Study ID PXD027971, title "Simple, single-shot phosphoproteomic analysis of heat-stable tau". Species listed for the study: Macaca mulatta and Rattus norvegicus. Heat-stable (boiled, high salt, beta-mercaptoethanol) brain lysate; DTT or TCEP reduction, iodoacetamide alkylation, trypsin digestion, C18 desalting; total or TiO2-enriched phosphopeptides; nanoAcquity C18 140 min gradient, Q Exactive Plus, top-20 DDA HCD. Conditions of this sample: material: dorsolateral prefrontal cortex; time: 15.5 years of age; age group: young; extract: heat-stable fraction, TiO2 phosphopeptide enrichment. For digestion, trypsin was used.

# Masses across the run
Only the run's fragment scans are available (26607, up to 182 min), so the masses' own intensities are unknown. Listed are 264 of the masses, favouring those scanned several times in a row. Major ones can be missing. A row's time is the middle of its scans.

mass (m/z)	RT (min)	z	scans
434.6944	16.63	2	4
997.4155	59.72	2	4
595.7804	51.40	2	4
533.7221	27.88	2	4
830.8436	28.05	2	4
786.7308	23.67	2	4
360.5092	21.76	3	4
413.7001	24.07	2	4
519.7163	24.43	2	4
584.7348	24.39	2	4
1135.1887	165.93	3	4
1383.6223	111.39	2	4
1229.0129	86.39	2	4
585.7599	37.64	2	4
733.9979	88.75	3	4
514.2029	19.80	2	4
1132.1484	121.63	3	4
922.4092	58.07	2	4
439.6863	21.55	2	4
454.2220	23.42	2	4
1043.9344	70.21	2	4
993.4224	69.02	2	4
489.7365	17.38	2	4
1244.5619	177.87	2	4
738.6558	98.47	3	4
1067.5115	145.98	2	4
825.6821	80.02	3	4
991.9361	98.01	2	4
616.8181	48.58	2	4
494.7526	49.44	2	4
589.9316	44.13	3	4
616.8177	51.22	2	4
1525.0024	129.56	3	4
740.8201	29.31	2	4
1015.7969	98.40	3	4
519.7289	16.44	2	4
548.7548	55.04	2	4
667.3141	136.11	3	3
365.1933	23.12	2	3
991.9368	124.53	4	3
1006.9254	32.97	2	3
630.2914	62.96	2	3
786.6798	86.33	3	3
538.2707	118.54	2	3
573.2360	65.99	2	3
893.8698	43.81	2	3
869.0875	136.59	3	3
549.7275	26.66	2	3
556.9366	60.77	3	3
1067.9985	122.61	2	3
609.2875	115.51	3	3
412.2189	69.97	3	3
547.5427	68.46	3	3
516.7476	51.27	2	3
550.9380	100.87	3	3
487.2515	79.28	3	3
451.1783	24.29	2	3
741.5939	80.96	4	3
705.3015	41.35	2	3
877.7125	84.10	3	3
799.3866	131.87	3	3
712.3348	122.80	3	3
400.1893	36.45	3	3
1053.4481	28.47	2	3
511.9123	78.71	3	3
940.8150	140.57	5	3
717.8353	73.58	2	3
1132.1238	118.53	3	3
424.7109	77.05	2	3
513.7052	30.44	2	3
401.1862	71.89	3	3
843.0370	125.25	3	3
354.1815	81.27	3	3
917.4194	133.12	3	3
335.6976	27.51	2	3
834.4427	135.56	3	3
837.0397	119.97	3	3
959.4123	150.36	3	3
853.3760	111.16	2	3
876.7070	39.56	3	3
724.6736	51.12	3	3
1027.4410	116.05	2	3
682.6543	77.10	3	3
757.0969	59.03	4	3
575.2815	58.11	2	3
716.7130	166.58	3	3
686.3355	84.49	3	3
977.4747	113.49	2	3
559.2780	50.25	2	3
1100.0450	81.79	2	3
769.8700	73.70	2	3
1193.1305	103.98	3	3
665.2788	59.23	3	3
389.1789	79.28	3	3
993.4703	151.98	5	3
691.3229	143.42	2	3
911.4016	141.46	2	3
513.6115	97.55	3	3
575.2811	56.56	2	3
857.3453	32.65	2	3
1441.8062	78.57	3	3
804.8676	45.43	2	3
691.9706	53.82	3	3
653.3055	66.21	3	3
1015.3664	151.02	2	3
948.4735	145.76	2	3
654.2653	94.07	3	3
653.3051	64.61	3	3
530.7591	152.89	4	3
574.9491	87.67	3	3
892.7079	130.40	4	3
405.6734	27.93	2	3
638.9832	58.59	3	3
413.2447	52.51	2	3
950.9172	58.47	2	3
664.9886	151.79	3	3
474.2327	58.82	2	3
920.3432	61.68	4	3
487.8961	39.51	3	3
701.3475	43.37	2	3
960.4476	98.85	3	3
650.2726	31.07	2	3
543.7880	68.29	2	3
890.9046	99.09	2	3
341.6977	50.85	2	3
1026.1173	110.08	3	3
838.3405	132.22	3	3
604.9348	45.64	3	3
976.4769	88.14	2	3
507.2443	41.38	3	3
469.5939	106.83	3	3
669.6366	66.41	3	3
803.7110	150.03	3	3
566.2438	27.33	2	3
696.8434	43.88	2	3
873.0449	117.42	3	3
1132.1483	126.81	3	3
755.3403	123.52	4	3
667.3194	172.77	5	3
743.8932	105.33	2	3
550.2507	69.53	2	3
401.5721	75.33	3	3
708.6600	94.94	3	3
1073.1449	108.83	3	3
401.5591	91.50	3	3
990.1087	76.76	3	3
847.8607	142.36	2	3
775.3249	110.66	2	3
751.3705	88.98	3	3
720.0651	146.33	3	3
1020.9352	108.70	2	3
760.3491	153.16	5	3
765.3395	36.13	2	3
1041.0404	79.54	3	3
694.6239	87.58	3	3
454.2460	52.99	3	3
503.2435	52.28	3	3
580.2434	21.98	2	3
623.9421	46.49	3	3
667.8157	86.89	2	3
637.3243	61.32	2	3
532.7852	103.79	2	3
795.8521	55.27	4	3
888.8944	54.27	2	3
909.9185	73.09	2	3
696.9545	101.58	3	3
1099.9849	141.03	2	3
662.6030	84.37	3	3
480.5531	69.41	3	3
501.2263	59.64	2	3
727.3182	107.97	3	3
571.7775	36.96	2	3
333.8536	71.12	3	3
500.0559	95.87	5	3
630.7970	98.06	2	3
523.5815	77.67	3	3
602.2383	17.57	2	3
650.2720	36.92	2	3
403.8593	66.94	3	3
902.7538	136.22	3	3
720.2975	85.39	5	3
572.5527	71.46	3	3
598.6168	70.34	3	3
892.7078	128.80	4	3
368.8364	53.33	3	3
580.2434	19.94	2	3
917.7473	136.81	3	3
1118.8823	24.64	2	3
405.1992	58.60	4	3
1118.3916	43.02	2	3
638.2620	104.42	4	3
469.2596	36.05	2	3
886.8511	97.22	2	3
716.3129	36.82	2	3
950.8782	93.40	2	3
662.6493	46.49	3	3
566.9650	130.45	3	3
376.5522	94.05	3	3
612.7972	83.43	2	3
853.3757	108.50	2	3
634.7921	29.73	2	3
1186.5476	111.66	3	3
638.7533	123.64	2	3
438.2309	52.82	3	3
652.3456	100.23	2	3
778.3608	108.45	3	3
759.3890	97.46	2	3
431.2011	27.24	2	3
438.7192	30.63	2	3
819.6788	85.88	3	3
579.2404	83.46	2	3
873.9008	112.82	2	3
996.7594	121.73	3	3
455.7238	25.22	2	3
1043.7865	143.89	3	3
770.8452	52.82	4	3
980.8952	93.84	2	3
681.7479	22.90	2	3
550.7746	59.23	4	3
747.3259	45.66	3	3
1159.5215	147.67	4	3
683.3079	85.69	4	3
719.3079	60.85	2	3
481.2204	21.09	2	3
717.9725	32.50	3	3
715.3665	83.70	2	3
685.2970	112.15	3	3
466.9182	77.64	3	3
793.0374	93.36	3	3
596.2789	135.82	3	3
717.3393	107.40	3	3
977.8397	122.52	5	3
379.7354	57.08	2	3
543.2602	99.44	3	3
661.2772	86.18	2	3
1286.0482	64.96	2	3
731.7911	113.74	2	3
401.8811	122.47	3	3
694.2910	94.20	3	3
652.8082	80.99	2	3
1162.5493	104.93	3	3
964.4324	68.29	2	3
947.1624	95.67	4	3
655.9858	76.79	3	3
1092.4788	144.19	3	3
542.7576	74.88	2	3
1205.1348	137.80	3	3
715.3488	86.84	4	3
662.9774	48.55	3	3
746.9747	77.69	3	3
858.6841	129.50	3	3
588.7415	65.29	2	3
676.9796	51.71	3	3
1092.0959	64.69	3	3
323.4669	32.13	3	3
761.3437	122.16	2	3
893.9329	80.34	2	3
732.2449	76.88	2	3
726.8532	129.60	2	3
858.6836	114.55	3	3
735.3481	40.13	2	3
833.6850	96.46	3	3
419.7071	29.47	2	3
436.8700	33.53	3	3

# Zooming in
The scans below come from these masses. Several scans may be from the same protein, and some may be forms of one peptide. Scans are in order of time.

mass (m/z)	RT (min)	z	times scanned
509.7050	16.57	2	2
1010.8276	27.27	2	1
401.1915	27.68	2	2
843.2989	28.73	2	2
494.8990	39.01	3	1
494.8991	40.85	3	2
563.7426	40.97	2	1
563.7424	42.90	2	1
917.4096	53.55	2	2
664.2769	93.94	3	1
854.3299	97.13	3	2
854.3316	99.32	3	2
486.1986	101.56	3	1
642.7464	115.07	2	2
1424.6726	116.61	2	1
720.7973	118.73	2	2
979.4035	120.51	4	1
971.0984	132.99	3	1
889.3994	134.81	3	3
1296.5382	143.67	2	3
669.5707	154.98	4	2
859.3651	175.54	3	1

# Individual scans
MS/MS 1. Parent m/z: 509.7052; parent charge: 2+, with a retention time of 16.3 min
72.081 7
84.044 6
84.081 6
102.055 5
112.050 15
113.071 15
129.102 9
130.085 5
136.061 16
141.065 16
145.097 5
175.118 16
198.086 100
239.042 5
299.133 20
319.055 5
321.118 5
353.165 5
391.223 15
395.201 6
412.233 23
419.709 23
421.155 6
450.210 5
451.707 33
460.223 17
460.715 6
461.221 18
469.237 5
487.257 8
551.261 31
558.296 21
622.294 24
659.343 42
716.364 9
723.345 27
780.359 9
First choice: S[+79.9663]AGTATQM[+15.9949]R [0.99]
From: Bcl2 antagonist of cell death (EGK_06063, G7NCI9)
Peak identities: 84.044: Imm-Q-NH3, 141.065: b2-H3PO4, 175.118: y1, 198.086: b3-H3PO4, 239.042: b2, 299.133: b4-H3PO4, 353.165: y6-H2O²⁺, 450.210: y3, 460.715: precursor-H3PO4²⁺, 551.261: y4, 558.296: y5-CH4SO, 622.294: y5, 659.343: y6-CH4SO, 716.364: y7-CH4SO, 723.345: y6, 780.359: y7

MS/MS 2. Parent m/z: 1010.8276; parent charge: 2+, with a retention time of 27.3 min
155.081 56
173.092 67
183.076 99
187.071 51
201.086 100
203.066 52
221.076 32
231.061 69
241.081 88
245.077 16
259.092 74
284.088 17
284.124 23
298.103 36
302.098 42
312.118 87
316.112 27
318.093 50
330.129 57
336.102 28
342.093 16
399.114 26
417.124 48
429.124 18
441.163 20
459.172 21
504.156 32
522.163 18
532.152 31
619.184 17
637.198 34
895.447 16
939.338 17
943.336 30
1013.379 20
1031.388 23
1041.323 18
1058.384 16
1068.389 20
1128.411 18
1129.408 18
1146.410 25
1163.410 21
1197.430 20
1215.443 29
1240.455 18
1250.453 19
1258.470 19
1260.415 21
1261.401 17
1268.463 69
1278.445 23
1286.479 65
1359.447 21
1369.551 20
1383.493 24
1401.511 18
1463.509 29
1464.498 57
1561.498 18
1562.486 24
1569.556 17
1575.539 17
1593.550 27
First choice: unidentified

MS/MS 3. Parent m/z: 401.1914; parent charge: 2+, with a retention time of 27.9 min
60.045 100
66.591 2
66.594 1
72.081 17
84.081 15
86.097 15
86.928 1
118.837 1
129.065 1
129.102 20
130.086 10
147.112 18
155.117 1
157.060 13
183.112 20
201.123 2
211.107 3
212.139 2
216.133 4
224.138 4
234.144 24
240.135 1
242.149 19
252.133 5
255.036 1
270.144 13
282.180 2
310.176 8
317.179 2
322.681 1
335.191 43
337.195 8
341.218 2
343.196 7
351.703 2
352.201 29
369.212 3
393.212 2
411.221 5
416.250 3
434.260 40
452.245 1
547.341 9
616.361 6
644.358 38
First choice: SS[+79.9663]LVTSK [0.80]; or S[+79.9663]SLVTSK [0.15]
From: Alpha-endosulfine (ENSA, A0A1D5QWW1)
Peak identities, taking the likeliest candidate: 60.045: a1, 72.081: Imm-V, 84.081: Imm-K-NH3, 86.097: Imm-L/I, 129.102: y1-H2O, 130.086: y1-NH3, 147.112: y1, 157.060: b2-H3PO4, 183.112: internal-VT-H2O, 201.123: internal-VT, 216.133: y2-H2O, 234.144: y2, 255.036: b2, 270.144: b3-H3PO4, 317.179: y3-H2O, 335.191: y3, 352.201: precursor-H3PO4²⁺, 369.212: b4-H3PO4, 416.250: y4-H2O, 434.260: y4, 547.341: y5, 616.361: y6-H3PO4

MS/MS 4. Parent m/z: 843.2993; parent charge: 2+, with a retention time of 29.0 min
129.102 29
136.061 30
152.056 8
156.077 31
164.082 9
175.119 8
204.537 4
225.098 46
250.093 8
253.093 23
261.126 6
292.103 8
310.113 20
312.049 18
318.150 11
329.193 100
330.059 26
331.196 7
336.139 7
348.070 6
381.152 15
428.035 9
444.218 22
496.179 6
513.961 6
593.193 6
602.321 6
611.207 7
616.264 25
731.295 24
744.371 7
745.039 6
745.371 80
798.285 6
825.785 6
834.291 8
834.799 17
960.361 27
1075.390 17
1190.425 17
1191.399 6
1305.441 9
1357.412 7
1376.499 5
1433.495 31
First choice: KT[+79.9663]WEDIEDS[+79.9663]SC[+57.0215]R [0.35]; or KTWEDIEDS[+79.9663]S[+79.9663]C[+57.0215]R [0.30]; or KT[+79.9663]WEDIEDSS[+79.9663]C[+57.0215]R [0.25]
From: Histone-lysine N-methyltransferase SETDB1 (Setdb1, D4A081, Rattus norvegicus)
Peak identities, taking the likeliest candidate: 175.119: y1, 292.103: b2-H2O, 310.113: b2, 834.291: precursor-H2O²⁺, 834.799: precursor-NH3²⁺, 1190.425: y9, 1376.499: y10

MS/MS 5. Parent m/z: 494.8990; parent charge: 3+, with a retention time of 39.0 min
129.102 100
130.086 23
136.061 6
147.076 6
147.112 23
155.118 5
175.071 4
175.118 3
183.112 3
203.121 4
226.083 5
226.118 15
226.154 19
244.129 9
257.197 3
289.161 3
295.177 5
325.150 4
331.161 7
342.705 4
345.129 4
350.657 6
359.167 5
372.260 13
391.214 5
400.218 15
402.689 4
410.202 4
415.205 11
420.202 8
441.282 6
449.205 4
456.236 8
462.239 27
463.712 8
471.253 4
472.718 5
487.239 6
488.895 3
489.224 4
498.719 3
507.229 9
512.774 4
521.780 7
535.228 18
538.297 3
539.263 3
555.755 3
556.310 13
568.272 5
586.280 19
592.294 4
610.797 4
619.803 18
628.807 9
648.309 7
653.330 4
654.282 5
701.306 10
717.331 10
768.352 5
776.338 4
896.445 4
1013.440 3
First choice: KKS[+79.9663]LSGSEGNHMK [0.40]; or KKSLS[+79.9663]GSEGNHMK [0.30]; or KKSLSGS[+79.9663]EGNHMK [0.25]
From: Rho GTPase-activating protein 20 (ARHGAP20, F6ZP42)
Peak identities, taking the likeliest candidate: 129.102: b2²⁺, 130.086: y1-NH3, 147.112: y1, 257.197: b2, 400.218: b8-H3PO4²⁺, 415.205: y3, 449.205: b8²⁺, 462.239: precursor-H3PO4³⁺, 488.895: precursor-H2O³⁺, 489.224: precursor-NH3³⁺, 586.280: y5, 619.803: b12-H3PO4²⁺, 628.807: y12-H3PO4²⁺, 768.352: b7

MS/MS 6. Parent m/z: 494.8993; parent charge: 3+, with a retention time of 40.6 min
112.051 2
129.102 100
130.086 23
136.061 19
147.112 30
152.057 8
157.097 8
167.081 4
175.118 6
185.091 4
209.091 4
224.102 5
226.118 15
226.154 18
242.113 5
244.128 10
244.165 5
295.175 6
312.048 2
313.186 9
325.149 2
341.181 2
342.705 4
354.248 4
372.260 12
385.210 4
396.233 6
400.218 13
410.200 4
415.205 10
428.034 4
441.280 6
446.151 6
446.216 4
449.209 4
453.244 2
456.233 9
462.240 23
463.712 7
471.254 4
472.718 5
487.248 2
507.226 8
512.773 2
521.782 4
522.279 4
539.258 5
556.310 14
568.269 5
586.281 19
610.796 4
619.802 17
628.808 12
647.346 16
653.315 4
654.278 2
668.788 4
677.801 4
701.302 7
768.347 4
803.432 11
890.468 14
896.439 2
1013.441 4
First choice: KKS[+79.9663]LSGSEGNHMK [0.35]; or KKSLSGS[+79.9663]EGNHMK [0.30]; or KKSLS[+79.9663]GSEGNHMK [0.25]
From: Rho GTPase-activating protein 20 (ARHGAP20, F6ZP42)
Peak identities, taking the likeliest candidate: 129.102: b2²⁺, 130.086: y1-NH3, 147.112: y1, 400.218: b8-H3PO4²⁺, 415.205: y3, 449.209: b8²⁺, 462.240: precursor-H3PO4³⁺, 586.281: y5, 619.802: b12-H3PO4²⁺, 628.808: y12-H3PO4²⁺, 668.788: b12²⁺, 677.801: y12²⁺

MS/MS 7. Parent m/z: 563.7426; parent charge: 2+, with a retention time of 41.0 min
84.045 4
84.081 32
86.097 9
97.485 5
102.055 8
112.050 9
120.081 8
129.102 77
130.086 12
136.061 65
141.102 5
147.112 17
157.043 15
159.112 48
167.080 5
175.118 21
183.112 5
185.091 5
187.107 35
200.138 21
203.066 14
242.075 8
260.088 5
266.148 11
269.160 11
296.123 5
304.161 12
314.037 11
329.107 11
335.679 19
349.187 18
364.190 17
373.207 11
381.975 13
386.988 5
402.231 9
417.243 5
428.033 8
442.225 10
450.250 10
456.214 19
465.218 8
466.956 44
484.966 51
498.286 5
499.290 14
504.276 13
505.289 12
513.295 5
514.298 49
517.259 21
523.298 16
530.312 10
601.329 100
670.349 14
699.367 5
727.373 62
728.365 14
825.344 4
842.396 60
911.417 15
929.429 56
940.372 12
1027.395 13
First choice: SPSSS[+79.9663]SLPER [0.50]; or SPS[+79.9663]SSSLPER [0.15]; or S[+79.9663]PSSSSLPER [0.10]; or SPSS[+79.9663]SSLPER [0.05]; or other [0.20]
From: Similar to human chromosome 6 open reading frame 132 (C9h6orf132, A0A8I6A9H1, Rattus norvegicus), if the peptide is right
Peak identities, taking the likeliest candidate: 84.045: Imm-E-H2O, 86.097: Imm-L/I, 102.055: Imm-E, 167.080: b2-H2O, 175.118: y1, 185.091: b2, 304.161: y2, 335.679: y6-H3PO4²⁺, 514.298: y4, 601.329: y5, 670.349: y6-H3PO4

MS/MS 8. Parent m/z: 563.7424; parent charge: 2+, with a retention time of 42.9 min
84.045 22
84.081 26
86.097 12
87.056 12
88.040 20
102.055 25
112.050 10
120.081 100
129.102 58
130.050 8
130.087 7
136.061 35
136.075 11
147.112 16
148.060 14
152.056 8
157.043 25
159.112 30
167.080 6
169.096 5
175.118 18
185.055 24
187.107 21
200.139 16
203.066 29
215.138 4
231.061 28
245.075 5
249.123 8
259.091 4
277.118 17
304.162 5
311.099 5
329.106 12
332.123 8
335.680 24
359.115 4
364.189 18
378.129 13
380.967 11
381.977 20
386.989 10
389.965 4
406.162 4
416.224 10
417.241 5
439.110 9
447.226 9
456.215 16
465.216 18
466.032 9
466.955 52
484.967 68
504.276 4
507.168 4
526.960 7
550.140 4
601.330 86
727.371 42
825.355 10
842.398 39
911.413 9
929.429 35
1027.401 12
First choice: S[+79.9663]PSSSSLPER [0.80]; or other [0.20]
From: Similar to human chromosome 6 open reading frame 132 (C9h6orf132, A0A8I6A9H1, Rattus norvegicus), if the peptide is right
Peak identities: 84.045: Imm-E-H2O, 86.097: Imm-L/I, 102.055: Imm-E, 167.080: b2-H3PO4, 175.118: y1, 304.162: y2, 335.680: y6-H2O²⁺, 601.330: y5

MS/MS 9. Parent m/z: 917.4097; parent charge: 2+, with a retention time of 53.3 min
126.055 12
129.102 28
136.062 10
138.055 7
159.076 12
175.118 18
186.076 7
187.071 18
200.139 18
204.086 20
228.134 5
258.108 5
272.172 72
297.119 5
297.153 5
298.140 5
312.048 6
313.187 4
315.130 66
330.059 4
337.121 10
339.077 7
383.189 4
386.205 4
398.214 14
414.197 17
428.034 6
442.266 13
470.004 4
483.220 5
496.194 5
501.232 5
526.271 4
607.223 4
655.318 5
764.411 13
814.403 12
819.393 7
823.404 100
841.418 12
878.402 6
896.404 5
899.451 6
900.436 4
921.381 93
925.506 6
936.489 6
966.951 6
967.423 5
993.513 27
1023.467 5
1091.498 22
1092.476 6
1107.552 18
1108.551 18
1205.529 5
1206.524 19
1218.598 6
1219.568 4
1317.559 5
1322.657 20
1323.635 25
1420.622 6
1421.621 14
First choice: GEQVSQNGLPAEQGS[+79.9663]PR [0.99]
From: Spectrin beta chain (SPTBN1, I0FIZ4)
Peak identities: 159.076: a2, 175.118: y1, 187.071: b2, 200.139: internal-QV-CO, 228.134: internal-QV, 258.108: internal-EQ, 272.172: y2, 297.119: b3-H2O, 298.140: internal-PAE, 315.130: b3, 386.205: a4, 398.214: y4-H3PO4, 414.197: b4, 483.220: b5-H2O, 496.194: y4, 501.232: b5, 526.271: y5-H3PO4, 607.223: y5-NH3, 655.318: y6-H3PO4, 823.404: y8-H3PO4, 896.404: b9-NH3, 921.381: y8, 936.489: y9-H3PO4, 993.513: y10-H3PO4, 1107.552: y11-H3PO4, 1108.551: y11-H3PO4 isotope, 1205.529: y11, 1420.622: y13

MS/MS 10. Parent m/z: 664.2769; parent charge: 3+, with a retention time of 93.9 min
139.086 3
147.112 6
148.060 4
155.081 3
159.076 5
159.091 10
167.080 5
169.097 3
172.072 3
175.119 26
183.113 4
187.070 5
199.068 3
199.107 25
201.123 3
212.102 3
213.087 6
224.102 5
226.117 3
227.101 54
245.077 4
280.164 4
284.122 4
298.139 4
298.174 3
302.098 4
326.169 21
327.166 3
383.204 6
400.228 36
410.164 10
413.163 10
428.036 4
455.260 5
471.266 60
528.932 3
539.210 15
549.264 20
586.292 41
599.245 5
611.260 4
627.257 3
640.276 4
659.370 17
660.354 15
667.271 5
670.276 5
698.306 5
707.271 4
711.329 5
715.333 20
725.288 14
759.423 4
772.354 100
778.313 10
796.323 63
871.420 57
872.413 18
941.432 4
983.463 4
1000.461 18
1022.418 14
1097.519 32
First choice: GS[+79.9663]PGEEWAPEVGEDAPQR [0.99]
From: Formin-2 (FMN2, A0A5F7ZP55)
Peak identities: 155.081: internal-PG, 159.076: internal-GE-CO, 159.091: Imm-W, 169.097: internal-AP, 175.119: y1, 187.070: internal-GE, 199.107: internal-PE-CO, 224.102: b3-H3PO4, 226.117: internal-PQ, 227.101: internal-PE, 245.077: internal-ED, 284.122: internal-PGE, 298.139: internal-APE, 302.098: internal-GED, 326.169: internal-PEV, 383.204: y3-NH3, 400.228: y3, 410.164: b5-H3PO4, 413.163: internal-PGEE, 471.266: y4, 539.210: b6-H3PO4, 549.264: y10²⁺, 586.292: y5, 599.245: internal-PGEEW, 627.257: internal-PEVGED, 670.276: internal-PGEEWA, 698.306: y6-NH3, 715.333: y6, 725.288: b7-H3PO4, 772.354: y7, 796.323: b8-H3PO4, 871.420: y8, 1000.461: y9, 1022.418: b10-H3PO4, 1097.519: y10

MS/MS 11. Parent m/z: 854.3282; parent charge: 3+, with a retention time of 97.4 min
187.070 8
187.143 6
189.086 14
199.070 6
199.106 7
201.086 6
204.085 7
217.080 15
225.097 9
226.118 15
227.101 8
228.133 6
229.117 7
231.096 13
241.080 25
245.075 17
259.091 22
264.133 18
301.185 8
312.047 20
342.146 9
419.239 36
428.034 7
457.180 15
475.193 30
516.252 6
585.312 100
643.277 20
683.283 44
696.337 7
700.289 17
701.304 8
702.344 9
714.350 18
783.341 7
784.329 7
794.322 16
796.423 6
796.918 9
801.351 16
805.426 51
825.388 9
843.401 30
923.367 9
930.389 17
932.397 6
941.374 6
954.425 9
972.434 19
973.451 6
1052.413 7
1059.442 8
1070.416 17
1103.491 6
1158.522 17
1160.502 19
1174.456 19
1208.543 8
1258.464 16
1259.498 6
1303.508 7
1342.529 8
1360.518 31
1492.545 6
First choice: HSSYPAGTEEDEGMEEEPS[+79.9663]PFR [0.99]
From: Bcl2 antagonist of cell death (EGK_06063, G7NCI9)
Peak identities: 187.070: internal-EG, 199.106: internal-EP-CO, 217.080: internal-ED-CO, 225.097: b2, 226.118: internal-PAG, 227.101: internal-EP, 231.096: internal-TE, 241.080: internal-EE-H2O, 245.075: internal-ED, 259.091: internal-EE, 342.146: y5²⁺, 419.239: y3, 457.180: b4-H2O, 475.193: b4, 585.312: y5-H3PO4, 643.277: b6, 683.283: y5, 714.350: y6-H3PO4, 783.341: b8-H2O, 794.322: y6-H2O, 801.351: b8, 843.401: y7-H3PO4, 923.367: y7-H2O, 930.389: b9, 941.374: y7, 972.434: y8-H3PO4, 1052.413: y8-H2O, 1059.442: b10, 1070.416: y8, 1103.491: y9-H3PO4, 1160.502: y10-H3PO4, 1174.456: b11, 1258.464: y10, 1303.508: b12, 1342.529: b13-H2O, 1360.518: b13

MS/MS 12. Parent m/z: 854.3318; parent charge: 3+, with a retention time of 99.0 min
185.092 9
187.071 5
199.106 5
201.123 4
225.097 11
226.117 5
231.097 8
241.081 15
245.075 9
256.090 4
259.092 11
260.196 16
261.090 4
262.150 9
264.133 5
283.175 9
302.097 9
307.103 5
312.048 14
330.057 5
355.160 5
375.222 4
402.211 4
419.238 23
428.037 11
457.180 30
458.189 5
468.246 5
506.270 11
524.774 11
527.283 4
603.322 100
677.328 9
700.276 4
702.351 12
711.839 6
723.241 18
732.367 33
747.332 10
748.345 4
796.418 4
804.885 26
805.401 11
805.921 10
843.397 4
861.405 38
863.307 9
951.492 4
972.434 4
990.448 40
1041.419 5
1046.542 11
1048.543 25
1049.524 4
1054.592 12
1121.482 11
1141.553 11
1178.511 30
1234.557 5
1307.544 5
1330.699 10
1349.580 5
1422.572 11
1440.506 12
First choice: HSS[+79.9663]YPAGTEEDEGMEEEPSPFR [0.90]; or HS[+79.9663]SYPAGTEEDEGMEEEPSPFR [0.05]
From: Bcl2 antagonist of cell death (EGK_06063, G7NCI9)
Peak identities, taking the likeliest candidate: 185.092: internal-PS, 187.071: internal-EG, 225.097: b2, 226.117: internal-PAG, 231.097: internal-TE, 241.081: internal-EE-H2O, 245.075: internal-ED, 259.092: internal-EE, 261.090: internal-ME, 302.097: internal-DEG, 402.211: y3-NH3, 419.238: y3, 457.180: b4-H3PO4, 506.270: y4, 603.322: y5, 723.241: b6, 732.367: y6, 843.397: y7-H2O, 861.405: y7, 863.307: b8-H2O, 972.434: y8-H2O, 990.448: y8, 1041.419: b10-H3PO4, 1121.482: y9, 1178.511: y10, 1307.544: y11, 1422.572: y12

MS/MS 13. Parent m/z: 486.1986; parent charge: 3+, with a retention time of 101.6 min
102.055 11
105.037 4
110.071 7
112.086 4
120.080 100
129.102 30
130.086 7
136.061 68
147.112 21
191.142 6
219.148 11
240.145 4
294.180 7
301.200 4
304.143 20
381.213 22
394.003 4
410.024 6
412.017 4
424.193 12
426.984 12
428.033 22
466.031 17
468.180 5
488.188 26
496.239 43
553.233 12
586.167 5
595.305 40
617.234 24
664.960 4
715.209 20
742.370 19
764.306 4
First choice: RM[+15.9949]S[+79.9663]DEFVDSFK [0.99]
From: Bcl2 antagonist of cell death (EGK_06063, G7NCI9)
Peak identities: 102.055: Imm-E, 112.086: Imm-R-NH3, 120.080: Imm-F, 129.102: y1-H2O, 130.086: y1-NH3, 147.112: y1, 240.145: b2-CH4SO, 294.180: y2, 304.143: b2, 381.213: y3, 488.188: b4-H3PO4, 496.239: y4, 586.167: b4, 595.305: y5, 617.234: b5-H3PO4, 715.209: b5, 742.370: y6, 764.306: b6-H3PO4

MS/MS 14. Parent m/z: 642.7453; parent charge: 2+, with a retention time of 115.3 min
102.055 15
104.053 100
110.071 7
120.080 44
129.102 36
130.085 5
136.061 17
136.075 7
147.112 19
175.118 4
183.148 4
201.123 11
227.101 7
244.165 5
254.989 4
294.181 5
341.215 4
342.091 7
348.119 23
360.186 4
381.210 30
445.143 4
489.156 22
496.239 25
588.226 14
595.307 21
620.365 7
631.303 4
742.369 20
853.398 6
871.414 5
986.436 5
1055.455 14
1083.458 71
Compared with scan 13, this peptide measures about 172.10 Da lighter. Shared peaks include scan 13's y1, y2, y3, y4, y5 and y6.
First choice: MS[+79.9663]DEFVDSFK [0.99]
From: Bcl2 antagonist of cell death (EGK_06063, G7NCI9)
Peak identities: 102.055: Imm-E, 104.053: Imm-M, 120.080: Imm-F, 129.102: y1-H2O, 130.085: y1-NH3, 147.112: y1, 294.181: y2, 381.210: y3, 445.143: b4-H3PO4, 496.239: y4, 595.307: y5, 742.369: y6, 853.398: y7-H2O, 871.414: y7, 986.436: y8, 1055.455: y9-H3PO4

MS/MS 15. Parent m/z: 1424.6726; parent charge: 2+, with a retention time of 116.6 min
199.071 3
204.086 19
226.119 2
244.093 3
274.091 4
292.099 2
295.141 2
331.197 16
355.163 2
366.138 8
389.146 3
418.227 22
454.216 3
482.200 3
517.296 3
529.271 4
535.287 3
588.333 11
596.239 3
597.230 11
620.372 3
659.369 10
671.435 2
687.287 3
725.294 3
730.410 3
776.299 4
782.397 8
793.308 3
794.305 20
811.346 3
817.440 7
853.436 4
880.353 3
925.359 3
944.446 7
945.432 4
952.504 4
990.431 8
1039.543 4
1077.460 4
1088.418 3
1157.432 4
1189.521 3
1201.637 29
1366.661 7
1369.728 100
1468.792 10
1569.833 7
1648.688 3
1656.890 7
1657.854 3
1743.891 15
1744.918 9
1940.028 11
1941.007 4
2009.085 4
First choice: QPSWDQS[+79.9663]PVSSTVPAPSSLSAAAVSPSK [0.99]
From: a variant or close relative of Reticulon (RTN4, F6UZQ6)
Peak identities: 226.119: b2, 244.093: internal-DQ, 295.141: b3-H2O, 331.197: y3, 389.146: internal-SWD, 418.227: y4, 482.200: b4-NH3, 517.296: y5, 588.333: y6, 596.239: b5-H2O, 597.230: b5-NH3, 659.369: y7, 725.294: b6-NH3, 730.410: y8, 817.440: y9, 1201.637: y13, 1369.728: y15, 1468.792: y16, 1569.833: y17, 1656.890: y18, 1743.891: y19, 1940.028: y21

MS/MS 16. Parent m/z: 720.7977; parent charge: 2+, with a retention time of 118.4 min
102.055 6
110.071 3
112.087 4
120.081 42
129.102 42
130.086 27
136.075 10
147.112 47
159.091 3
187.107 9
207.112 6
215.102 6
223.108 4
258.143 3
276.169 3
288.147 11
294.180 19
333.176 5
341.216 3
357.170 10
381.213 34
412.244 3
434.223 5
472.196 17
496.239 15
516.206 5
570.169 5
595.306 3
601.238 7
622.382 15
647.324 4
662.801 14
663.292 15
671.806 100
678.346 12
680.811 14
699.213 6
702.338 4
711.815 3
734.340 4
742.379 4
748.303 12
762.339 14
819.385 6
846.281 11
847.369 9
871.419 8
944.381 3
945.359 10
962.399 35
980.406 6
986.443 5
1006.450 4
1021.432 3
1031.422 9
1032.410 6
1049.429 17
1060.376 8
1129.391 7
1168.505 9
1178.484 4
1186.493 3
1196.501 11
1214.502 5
Relative to scan 13, this peptide measures about 15.99 Da lighter. Recurring here: that scan's y1, y2, y3, y4, y5 and y6. Moved by the same mass: scan 13's b2 to 288.147, b4 to 570.169, b5 to 699.213.
First choice: RMS[+79.9663]DEFVDSFK [0.99]
From: Bcl2 antagonist of cell death (EGK_06063, G7NCI9)
Peak identities: 102.055: Imm-E, 112.087: Imm-R-NH3, 120.081: Imm-F, 129.102: y1-H2O, 130.086: y1-NH3, 147.112: y1, 187.107: internal-VD-CO, 215.102: internal-VD, 276.169: y2-H2O, 288.147: b2, 294.180: y2, 357.170: b3-H3PO4, 381.213: y3, 472.196: b4-H3PO4, 496.239: y4, 570.169: b4, 595.306: y5, 601.238: b5-H3PO4, 671.806: precursor-H3PO4²⁺, 699.213: b5, 742.379: y6, 748.303: b6-H3PO4, 846.281: b6, 847.369: b7-H3PO4, 871.419: y7, 945.359: b7, 962.399: b8-H3PO4, 986.443: y8, 1049.429: b9-H3PO4, 1060.376: b8, 1129.391: b9-H2O, 1186.493: y10-H3PO4, 1196.501: b10-H3PO4

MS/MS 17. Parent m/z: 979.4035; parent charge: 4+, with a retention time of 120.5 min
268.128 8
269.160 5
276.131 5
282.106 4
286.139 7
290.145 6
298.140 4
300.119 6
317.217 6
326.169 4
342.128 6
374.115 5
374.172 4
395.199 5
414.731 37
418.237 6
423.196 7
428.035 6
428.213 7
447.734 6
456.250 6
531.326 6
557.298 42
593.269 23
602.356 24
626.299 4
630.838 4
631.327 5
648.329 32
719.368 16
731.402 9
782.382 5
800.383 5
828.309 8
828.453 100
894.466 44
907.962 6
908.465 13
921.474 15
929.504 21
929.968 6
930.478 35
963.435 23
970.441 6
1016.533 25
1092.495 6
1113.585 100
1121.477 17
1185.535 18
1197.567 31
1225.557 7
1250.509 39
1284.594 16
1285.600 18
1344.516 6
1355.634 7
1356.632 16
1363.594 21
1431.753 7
First choice: GFADS[+79.9663]LEQTNHEKDSES[+79.9663]SNDDTSFPSTPEAIKDR [0.15]; or GFADS[+79.9663]LEQTNHEKDSESS[+79.9663]NDDTSFPSTPEAIKDR [0.15]; or GFADS[+79.9663]LEQTNHEKDS[+79.9663]ESSNDDTSFPSTPEAIKDR [0.15]; or GFADSLEQTNHEKDS[+79.9663]ESS[+79.9663]NDDTSFPSTPEAIKDR [0.05]; or other [0.50]
From: Reticulon (RTN4, F6UZQ6), if the peptide is right
Peak identities, taking the likeliest candidate: 268.128: internal-PST-H2O, 276.131: b3, 286.139: internal-PST, 290.145: y2, 298.140: internal-PEA, 395.199: internal-HEK, 414.731: y7²⁺, 418.237: y3, 456.250: y8-H2O²⁺, 531.326: y4, 557.298: y10²⁺, 602.356: y5, 630.838: y11²⁺, 731.402: y6, 782.382: y14²⁺, 828.453: y7, 929.504: y8, 1016.533: y9, 1113.585: y10

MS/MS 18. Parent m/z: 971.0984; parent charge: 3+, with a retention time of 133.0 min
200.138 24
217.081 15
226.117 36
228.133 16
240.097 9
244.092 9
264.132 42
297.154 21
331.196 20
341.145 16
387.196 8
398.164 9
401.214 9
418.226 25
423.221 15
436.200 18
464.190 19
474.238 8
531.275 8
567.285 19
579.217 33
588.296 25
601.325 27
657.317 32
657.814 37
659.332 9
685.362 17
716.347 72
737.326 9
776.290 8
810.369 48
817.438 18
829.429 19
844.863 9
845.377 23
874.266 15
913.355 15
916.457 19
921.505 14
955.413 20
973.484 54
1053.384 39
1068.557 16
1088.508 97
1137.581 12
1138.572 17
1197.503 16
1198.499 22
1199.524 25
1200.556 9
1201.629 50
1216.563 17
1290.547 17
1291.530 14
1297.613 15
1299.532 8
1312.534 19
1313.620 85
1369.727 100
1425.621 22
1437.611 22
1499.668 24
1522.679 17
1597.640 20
Compared with scan 15, this peptide measures about 62.94 Da heavier. Recurring here: that scan's y3, y4, y9, y13 and y15.
First choice: [-17.0265]-QPS[+79.9663]WDQS[+79.9663]PVSSTVPAPSSLSAAAVSPSK [0.75]; or other [0.25]
From: a variant or close relative of Reticulon (RTN4, F6UZQ6), if the peptide is right
Peak identities: 331.196: y3, 418.226: y4, 464.190: b4-H3PO4, 579.217: b5-H3PO4, 601.325: y13²⁺, 685.362: y15²⁺, 817.438: y9, 874.266: b7-H3PO4, 1201.629: y13, 1369.727: y15
Another precursor seems to contribute: DSSPPGPRPT[+79.9663]AFFC[+57.0215]PQDGSLGAGGPAMR/3 at m/z 970.76, with 716.347: y8, 829.429: y9, 916.457: y10, 973.484: y11, 1088.508: y12, 1216.563: y13, 1290.547: b12, 1313.620: y14, 1437.611: b13, 1597.640: b14

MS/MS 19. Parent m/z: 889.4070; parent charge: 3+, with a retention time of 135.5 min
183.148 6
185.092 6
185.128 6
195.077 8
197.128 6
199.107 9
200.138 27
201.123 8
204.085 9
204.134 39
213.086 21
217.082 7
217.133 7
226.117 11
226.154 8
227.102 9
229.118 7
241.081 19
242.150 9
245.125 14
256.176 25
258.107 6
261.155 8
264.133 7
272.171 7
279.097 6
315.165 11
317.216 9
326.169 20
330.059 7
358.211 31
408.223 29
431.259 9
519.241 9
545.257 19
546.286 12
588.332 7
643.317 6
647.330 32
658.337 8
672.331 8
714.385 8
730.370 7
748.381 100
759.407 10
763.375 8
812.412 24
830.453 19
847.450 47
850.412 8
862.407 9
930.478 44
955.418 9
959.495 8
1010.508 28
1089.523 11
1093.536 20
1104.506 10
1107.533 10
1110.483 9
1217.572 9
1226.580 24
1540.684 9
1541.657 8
First choice: TSNPFLVAAQDS[+79.9663]ETDYVTTDNLGK [0.60]; or TS[+79.9663]NPFLVAAQDSETDYVTTDNLGK [0.20]; or T[+79.9663]SNPFLVAAQDSETDYVTTDNLGK [0.10]
From: Reticulon (RTN4, F6UZQ6)
Peak identities, taking the likeliest candidate: 204.134: y2, 242.150: internal-VAA, 315.165: y6-H2O²⁺, 317.216: y3, 358.211: internal-PFL, 431.259: y4, 546.286: y5, 643.317: b6-NH3, 647.330: y6, 730.370: y7-H2O, 748.381: y7, 759.407: b7, 830.453: b8, 847.450: y8, 1010.508: y9, 1107.533: y10-H2O, 1226.580: y11, 1541.657: b14

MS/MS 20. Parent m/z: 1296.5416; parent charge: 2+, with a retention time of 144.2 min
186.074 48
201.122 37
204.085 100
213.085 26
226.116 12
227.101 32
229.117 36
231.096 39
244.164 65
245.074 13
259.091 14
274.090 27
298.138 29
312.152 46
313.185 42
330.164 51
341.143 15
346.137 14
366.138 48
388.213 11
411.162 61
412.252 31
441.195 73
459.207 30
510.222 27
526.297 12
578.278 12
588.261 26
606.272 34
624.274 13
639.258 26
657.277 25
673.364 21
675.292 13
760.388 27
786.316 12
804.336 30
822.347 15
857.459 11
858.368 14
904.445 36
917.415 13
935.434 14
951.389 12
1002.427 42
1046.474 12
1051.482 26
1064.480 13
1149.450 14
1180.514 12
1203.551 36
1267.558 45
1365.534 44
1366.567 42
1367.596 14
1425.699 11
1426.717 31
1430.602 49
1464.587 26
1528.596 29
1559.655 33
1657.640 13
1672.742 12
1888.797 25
First choice: DLTEFSELEYSEM[+15.9949]GSSFNVS[+79.9663]PK [0.99]
From: Reticulon (RTN4, F6UZQ6)
Peak identities: 201.122: a2, 213.085: internal-TE-H2O, 229.117: b2, 231.096: internal-TE, 244.164: y2, 312.152: b3-H2O, 313.185: y3-H3PO4, 330.164: b3, 411.162: y3, 412.252: y4-H3PO4, 441.195: b4-H2O, 459.207: b4, 526.297: y5-H3PO4, 578.278: a5, 588.261: b5-H2O, 606.272: b5, 624.274: y5, 673.364: y6-H3PO4, 675.292: b6-H2O, 760.388: y7-H3PO4, 804.336: b7-H2O, 822.347: b7, 858.368: y7, 904.445: y9-H3PO4, 917.415: b8-H2O, 935.434: b8, 1002.427: y9, 1046.474: b9-H2O, 1051.482: y10-H3PO4, 1064.480: b9, 1149.450: y10, 1180.514: y11-H3PO4, 1267.558: y12-H3PO4, 1365.534: y12, 1430.602: y13-H3PO4, 1528.596: y13, 1559.655: y14-H3PO4, 1657.640: y14, 1672.742: y15-H3PO4, 1888.797: y17-H3PO4

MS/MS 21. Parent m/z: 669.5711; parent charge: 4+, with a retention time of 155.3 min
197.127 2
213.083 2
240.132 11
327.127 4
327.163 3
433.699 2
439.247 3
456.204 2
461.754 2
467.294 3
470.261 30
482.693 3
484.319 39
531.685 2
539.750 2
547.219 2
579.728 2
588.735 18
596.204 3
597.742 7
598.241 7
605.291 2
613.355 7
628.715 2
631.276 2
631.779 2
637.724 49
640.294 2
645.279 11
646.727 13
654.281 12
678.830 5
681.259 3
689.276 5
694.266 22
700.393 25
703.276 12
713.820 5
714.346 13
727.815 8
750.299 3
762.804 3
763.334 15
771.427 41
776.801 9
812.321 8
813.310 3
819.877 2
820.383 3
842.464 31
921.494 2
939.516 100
First choice: RRGS[+79.9663]SGS[+79.9663]VDETLFALPAASEPVIR [0.35]; or RRGS[+79.9663]S[+79.9663]GSVDETLFALPAASEPVIR [0.35]; or RRGSS[+79.9663]GS[+79.9663]VDETLFALPAASEPVIR [0.30]
From: Reticulon (RTN4, F6UZQ6)
Peak identities, taking the likeliest candidate: 197.127: internal-PV, 240.132: internal-PAA, 327.163: internal-PAAS, 439.247: b4-H3PO4, 456.204: internal-PAASE, 467.294: y4-NH3, 470.261: y9²⁺, 482.693: b9-H3PO4²⁺, 484.319: y4, 531.685: b9²⁺, 547.219: b10-H3PO4²⁺, 596.204: b10²⁺, 597.742: b11-H3PO4²⁺, 598.241: b11-H3PO4²⁺ isotope, 613.355: y5, 637.724: b11-H2O²⁺, 646.727: b11²⁺, 654.281: b12-H3PO4²⁺, 694.266: b12-H2O²⁺, 700.393: y6, 703.276: b12²⁺, 727.815: b13-H3PO4²⁺, 750.299: b7-H3PO4, 763.334: b14-H3PO4²⁺, 771.427: y7, 776.801: b13²⁺, 812.321: b14²⁺, 819.877: b15-H3PO4²⁺, 820.383: b15-H3PO4²⁺ isotope, 842.464: y8, 939.516: y9

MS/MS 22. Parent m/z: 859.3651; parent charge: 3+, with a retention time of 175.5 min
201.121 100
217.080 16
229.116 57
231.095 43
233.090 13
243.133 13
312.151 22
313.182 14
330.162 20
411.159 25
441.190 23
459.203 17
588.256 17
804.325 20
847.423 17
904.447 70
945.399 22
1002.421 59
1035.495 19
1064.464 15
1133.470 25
Against scan 20, the neutral mass is about 16.00 Da lighter. Shared peaks include that scan's b2, b3, b4, b9, y3 and y9. Moved by the same mass: that scan's y10 to 1133.470.
First choice: DLTEFSELEYSEMGSSFNVS[+79.9663]PK [0.90]
From: Reticulon (RTN4, F6UZQ6)
Peak identities: 201.121: a2, 217.080: internal-SE, 229.116: b2, 231.095: internal-TE, 243.133: internal-EL, 312.151: b3-H2O, 313.182: y3-H3PO4, 330.162: b3, 411.159: y3, 441.190: b4-H2O, 459.203: b4, 588.256: b5-H2O, 804.325: b7-H2O, 847.423: y8-H3PO4, 904.447: y9-H3PO4, 945.399: y8, 1002.421: y9, 1064.464: b9, 1133.470: y10

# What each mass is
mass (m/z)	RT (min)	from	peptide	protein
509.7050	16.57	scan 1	S[+79.9663]AGTATQM[+15.9949]R	Bcl2 antagonist of cell death (G7NCI9)
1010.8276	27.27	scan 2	unassigned	-
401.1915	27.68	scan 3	SS[+79.9663]LVTSK (site uncertain)	ENSA
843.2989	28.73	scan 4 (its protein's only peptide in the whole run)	KT[+79.9663]WEDIEDS[+79.9663]SC[+57.0215]R (site uncertain)	Setdb1 (rests on one peptide)
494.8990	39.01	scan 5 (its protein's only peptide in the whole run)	KKS[+79.9663]LSGSEGNHMK (site uncertain)	ARHGAP20 (rests on one peptide)
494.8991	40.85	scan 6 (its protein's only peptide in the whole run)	KKS[+79.9663]LSGSEGNHMK (site uncertain)	ARHGAP20 (rests on one peptide)
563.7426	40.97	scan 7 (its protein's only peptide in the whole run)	SPSSS[+79.9663]SLPER (only a guess)	C9h6orf132, if the peptide is right (rests on one peptide)
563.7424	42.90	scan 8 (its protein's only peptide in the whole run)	S[+79.9663]PSSSSLPER (uncertain)	C9h6orf132, if the peptide is right (rests on one peptide)
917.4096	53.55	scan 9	GEQVSQNGLPAEQGS[+79.9663]PR	SPTBN1
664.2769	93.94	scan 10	GS[+79.9663]PGEEWAPEVGEDAPQR	FMN2
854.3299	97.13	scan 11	HSSYPAGTEEDEGMEEEPS[+79.9663]PFR	Bcl2 antagonist of cell death (G7NCI9)
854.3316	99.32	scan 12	HSS[+79.9663]YPAGTEEDEGMEEEPSPFR (site uncertain)	Bcl2 antagonist of cell death (G7NCI9)
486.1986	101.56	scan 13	RM[+15.9949]S[+79.9663]DEFVDSFK	Bcl2 antagonist of cell death (G7NCI9)
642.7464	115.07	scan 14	MS[+79.9663]DEFVDSFK	Bcl2 antagonist of cell death (G7NCI9)
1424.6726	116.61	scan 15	QPSWDQS[+79.9663]PVSSTVPAPSSLSAAAVSPSK	a variant or close relative of RTN4
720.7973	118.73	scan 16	RMS[+79.9663]DEFVDSFK	Bcl2 antagonist of cell death (G7NCI9)
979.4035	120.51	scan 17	GFADS[+79.9663]LEQTNHEKDSES[+79.9663]SNDDTSFPSTPEAIKDR (only a guess)	RTN4, if the peptide is right
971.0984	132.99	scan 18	[-17.0265]-QPS[+79.9663]WDQS[+79.9663]PVSSTVPAPSSLSAAAVSPSK (uncertain)	a variant or close relative of RTN4, if the peptide is right
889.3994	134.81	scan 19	TSNPFLVAAQDS[+79.9663]ETDYVTTDNLGK (site uncertain)	RTN4
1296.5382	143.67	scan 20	DLTEFSELEYSEM[+15.9949]GSSFNVS[+79.9663]PK	RTN4
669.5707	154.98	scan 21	RRGS[+79.9663]SGS[+79.9663]VDETLFALPAASEPVIR (site uncertain)	RTN4
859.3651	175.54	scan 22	DLTEFSELEYSEMGSSFNVS[+79.9663]PK	RTN4

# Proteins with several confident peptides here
- Scans 1, 11, 12, 13, 14 and 16: 4 peptides of Bcl2 antagonist of cell death (EGK_06063, G7NCI9). These scans cover residues 73-94, 116-126 and 134-142 of its 168 residues.
- Scans 15, 19, 20, 21 and 22: 4 peptides of Reticulon (RTN4, F6UZQ6) or of its close relatives. Scans 17 and 18 may belong here too.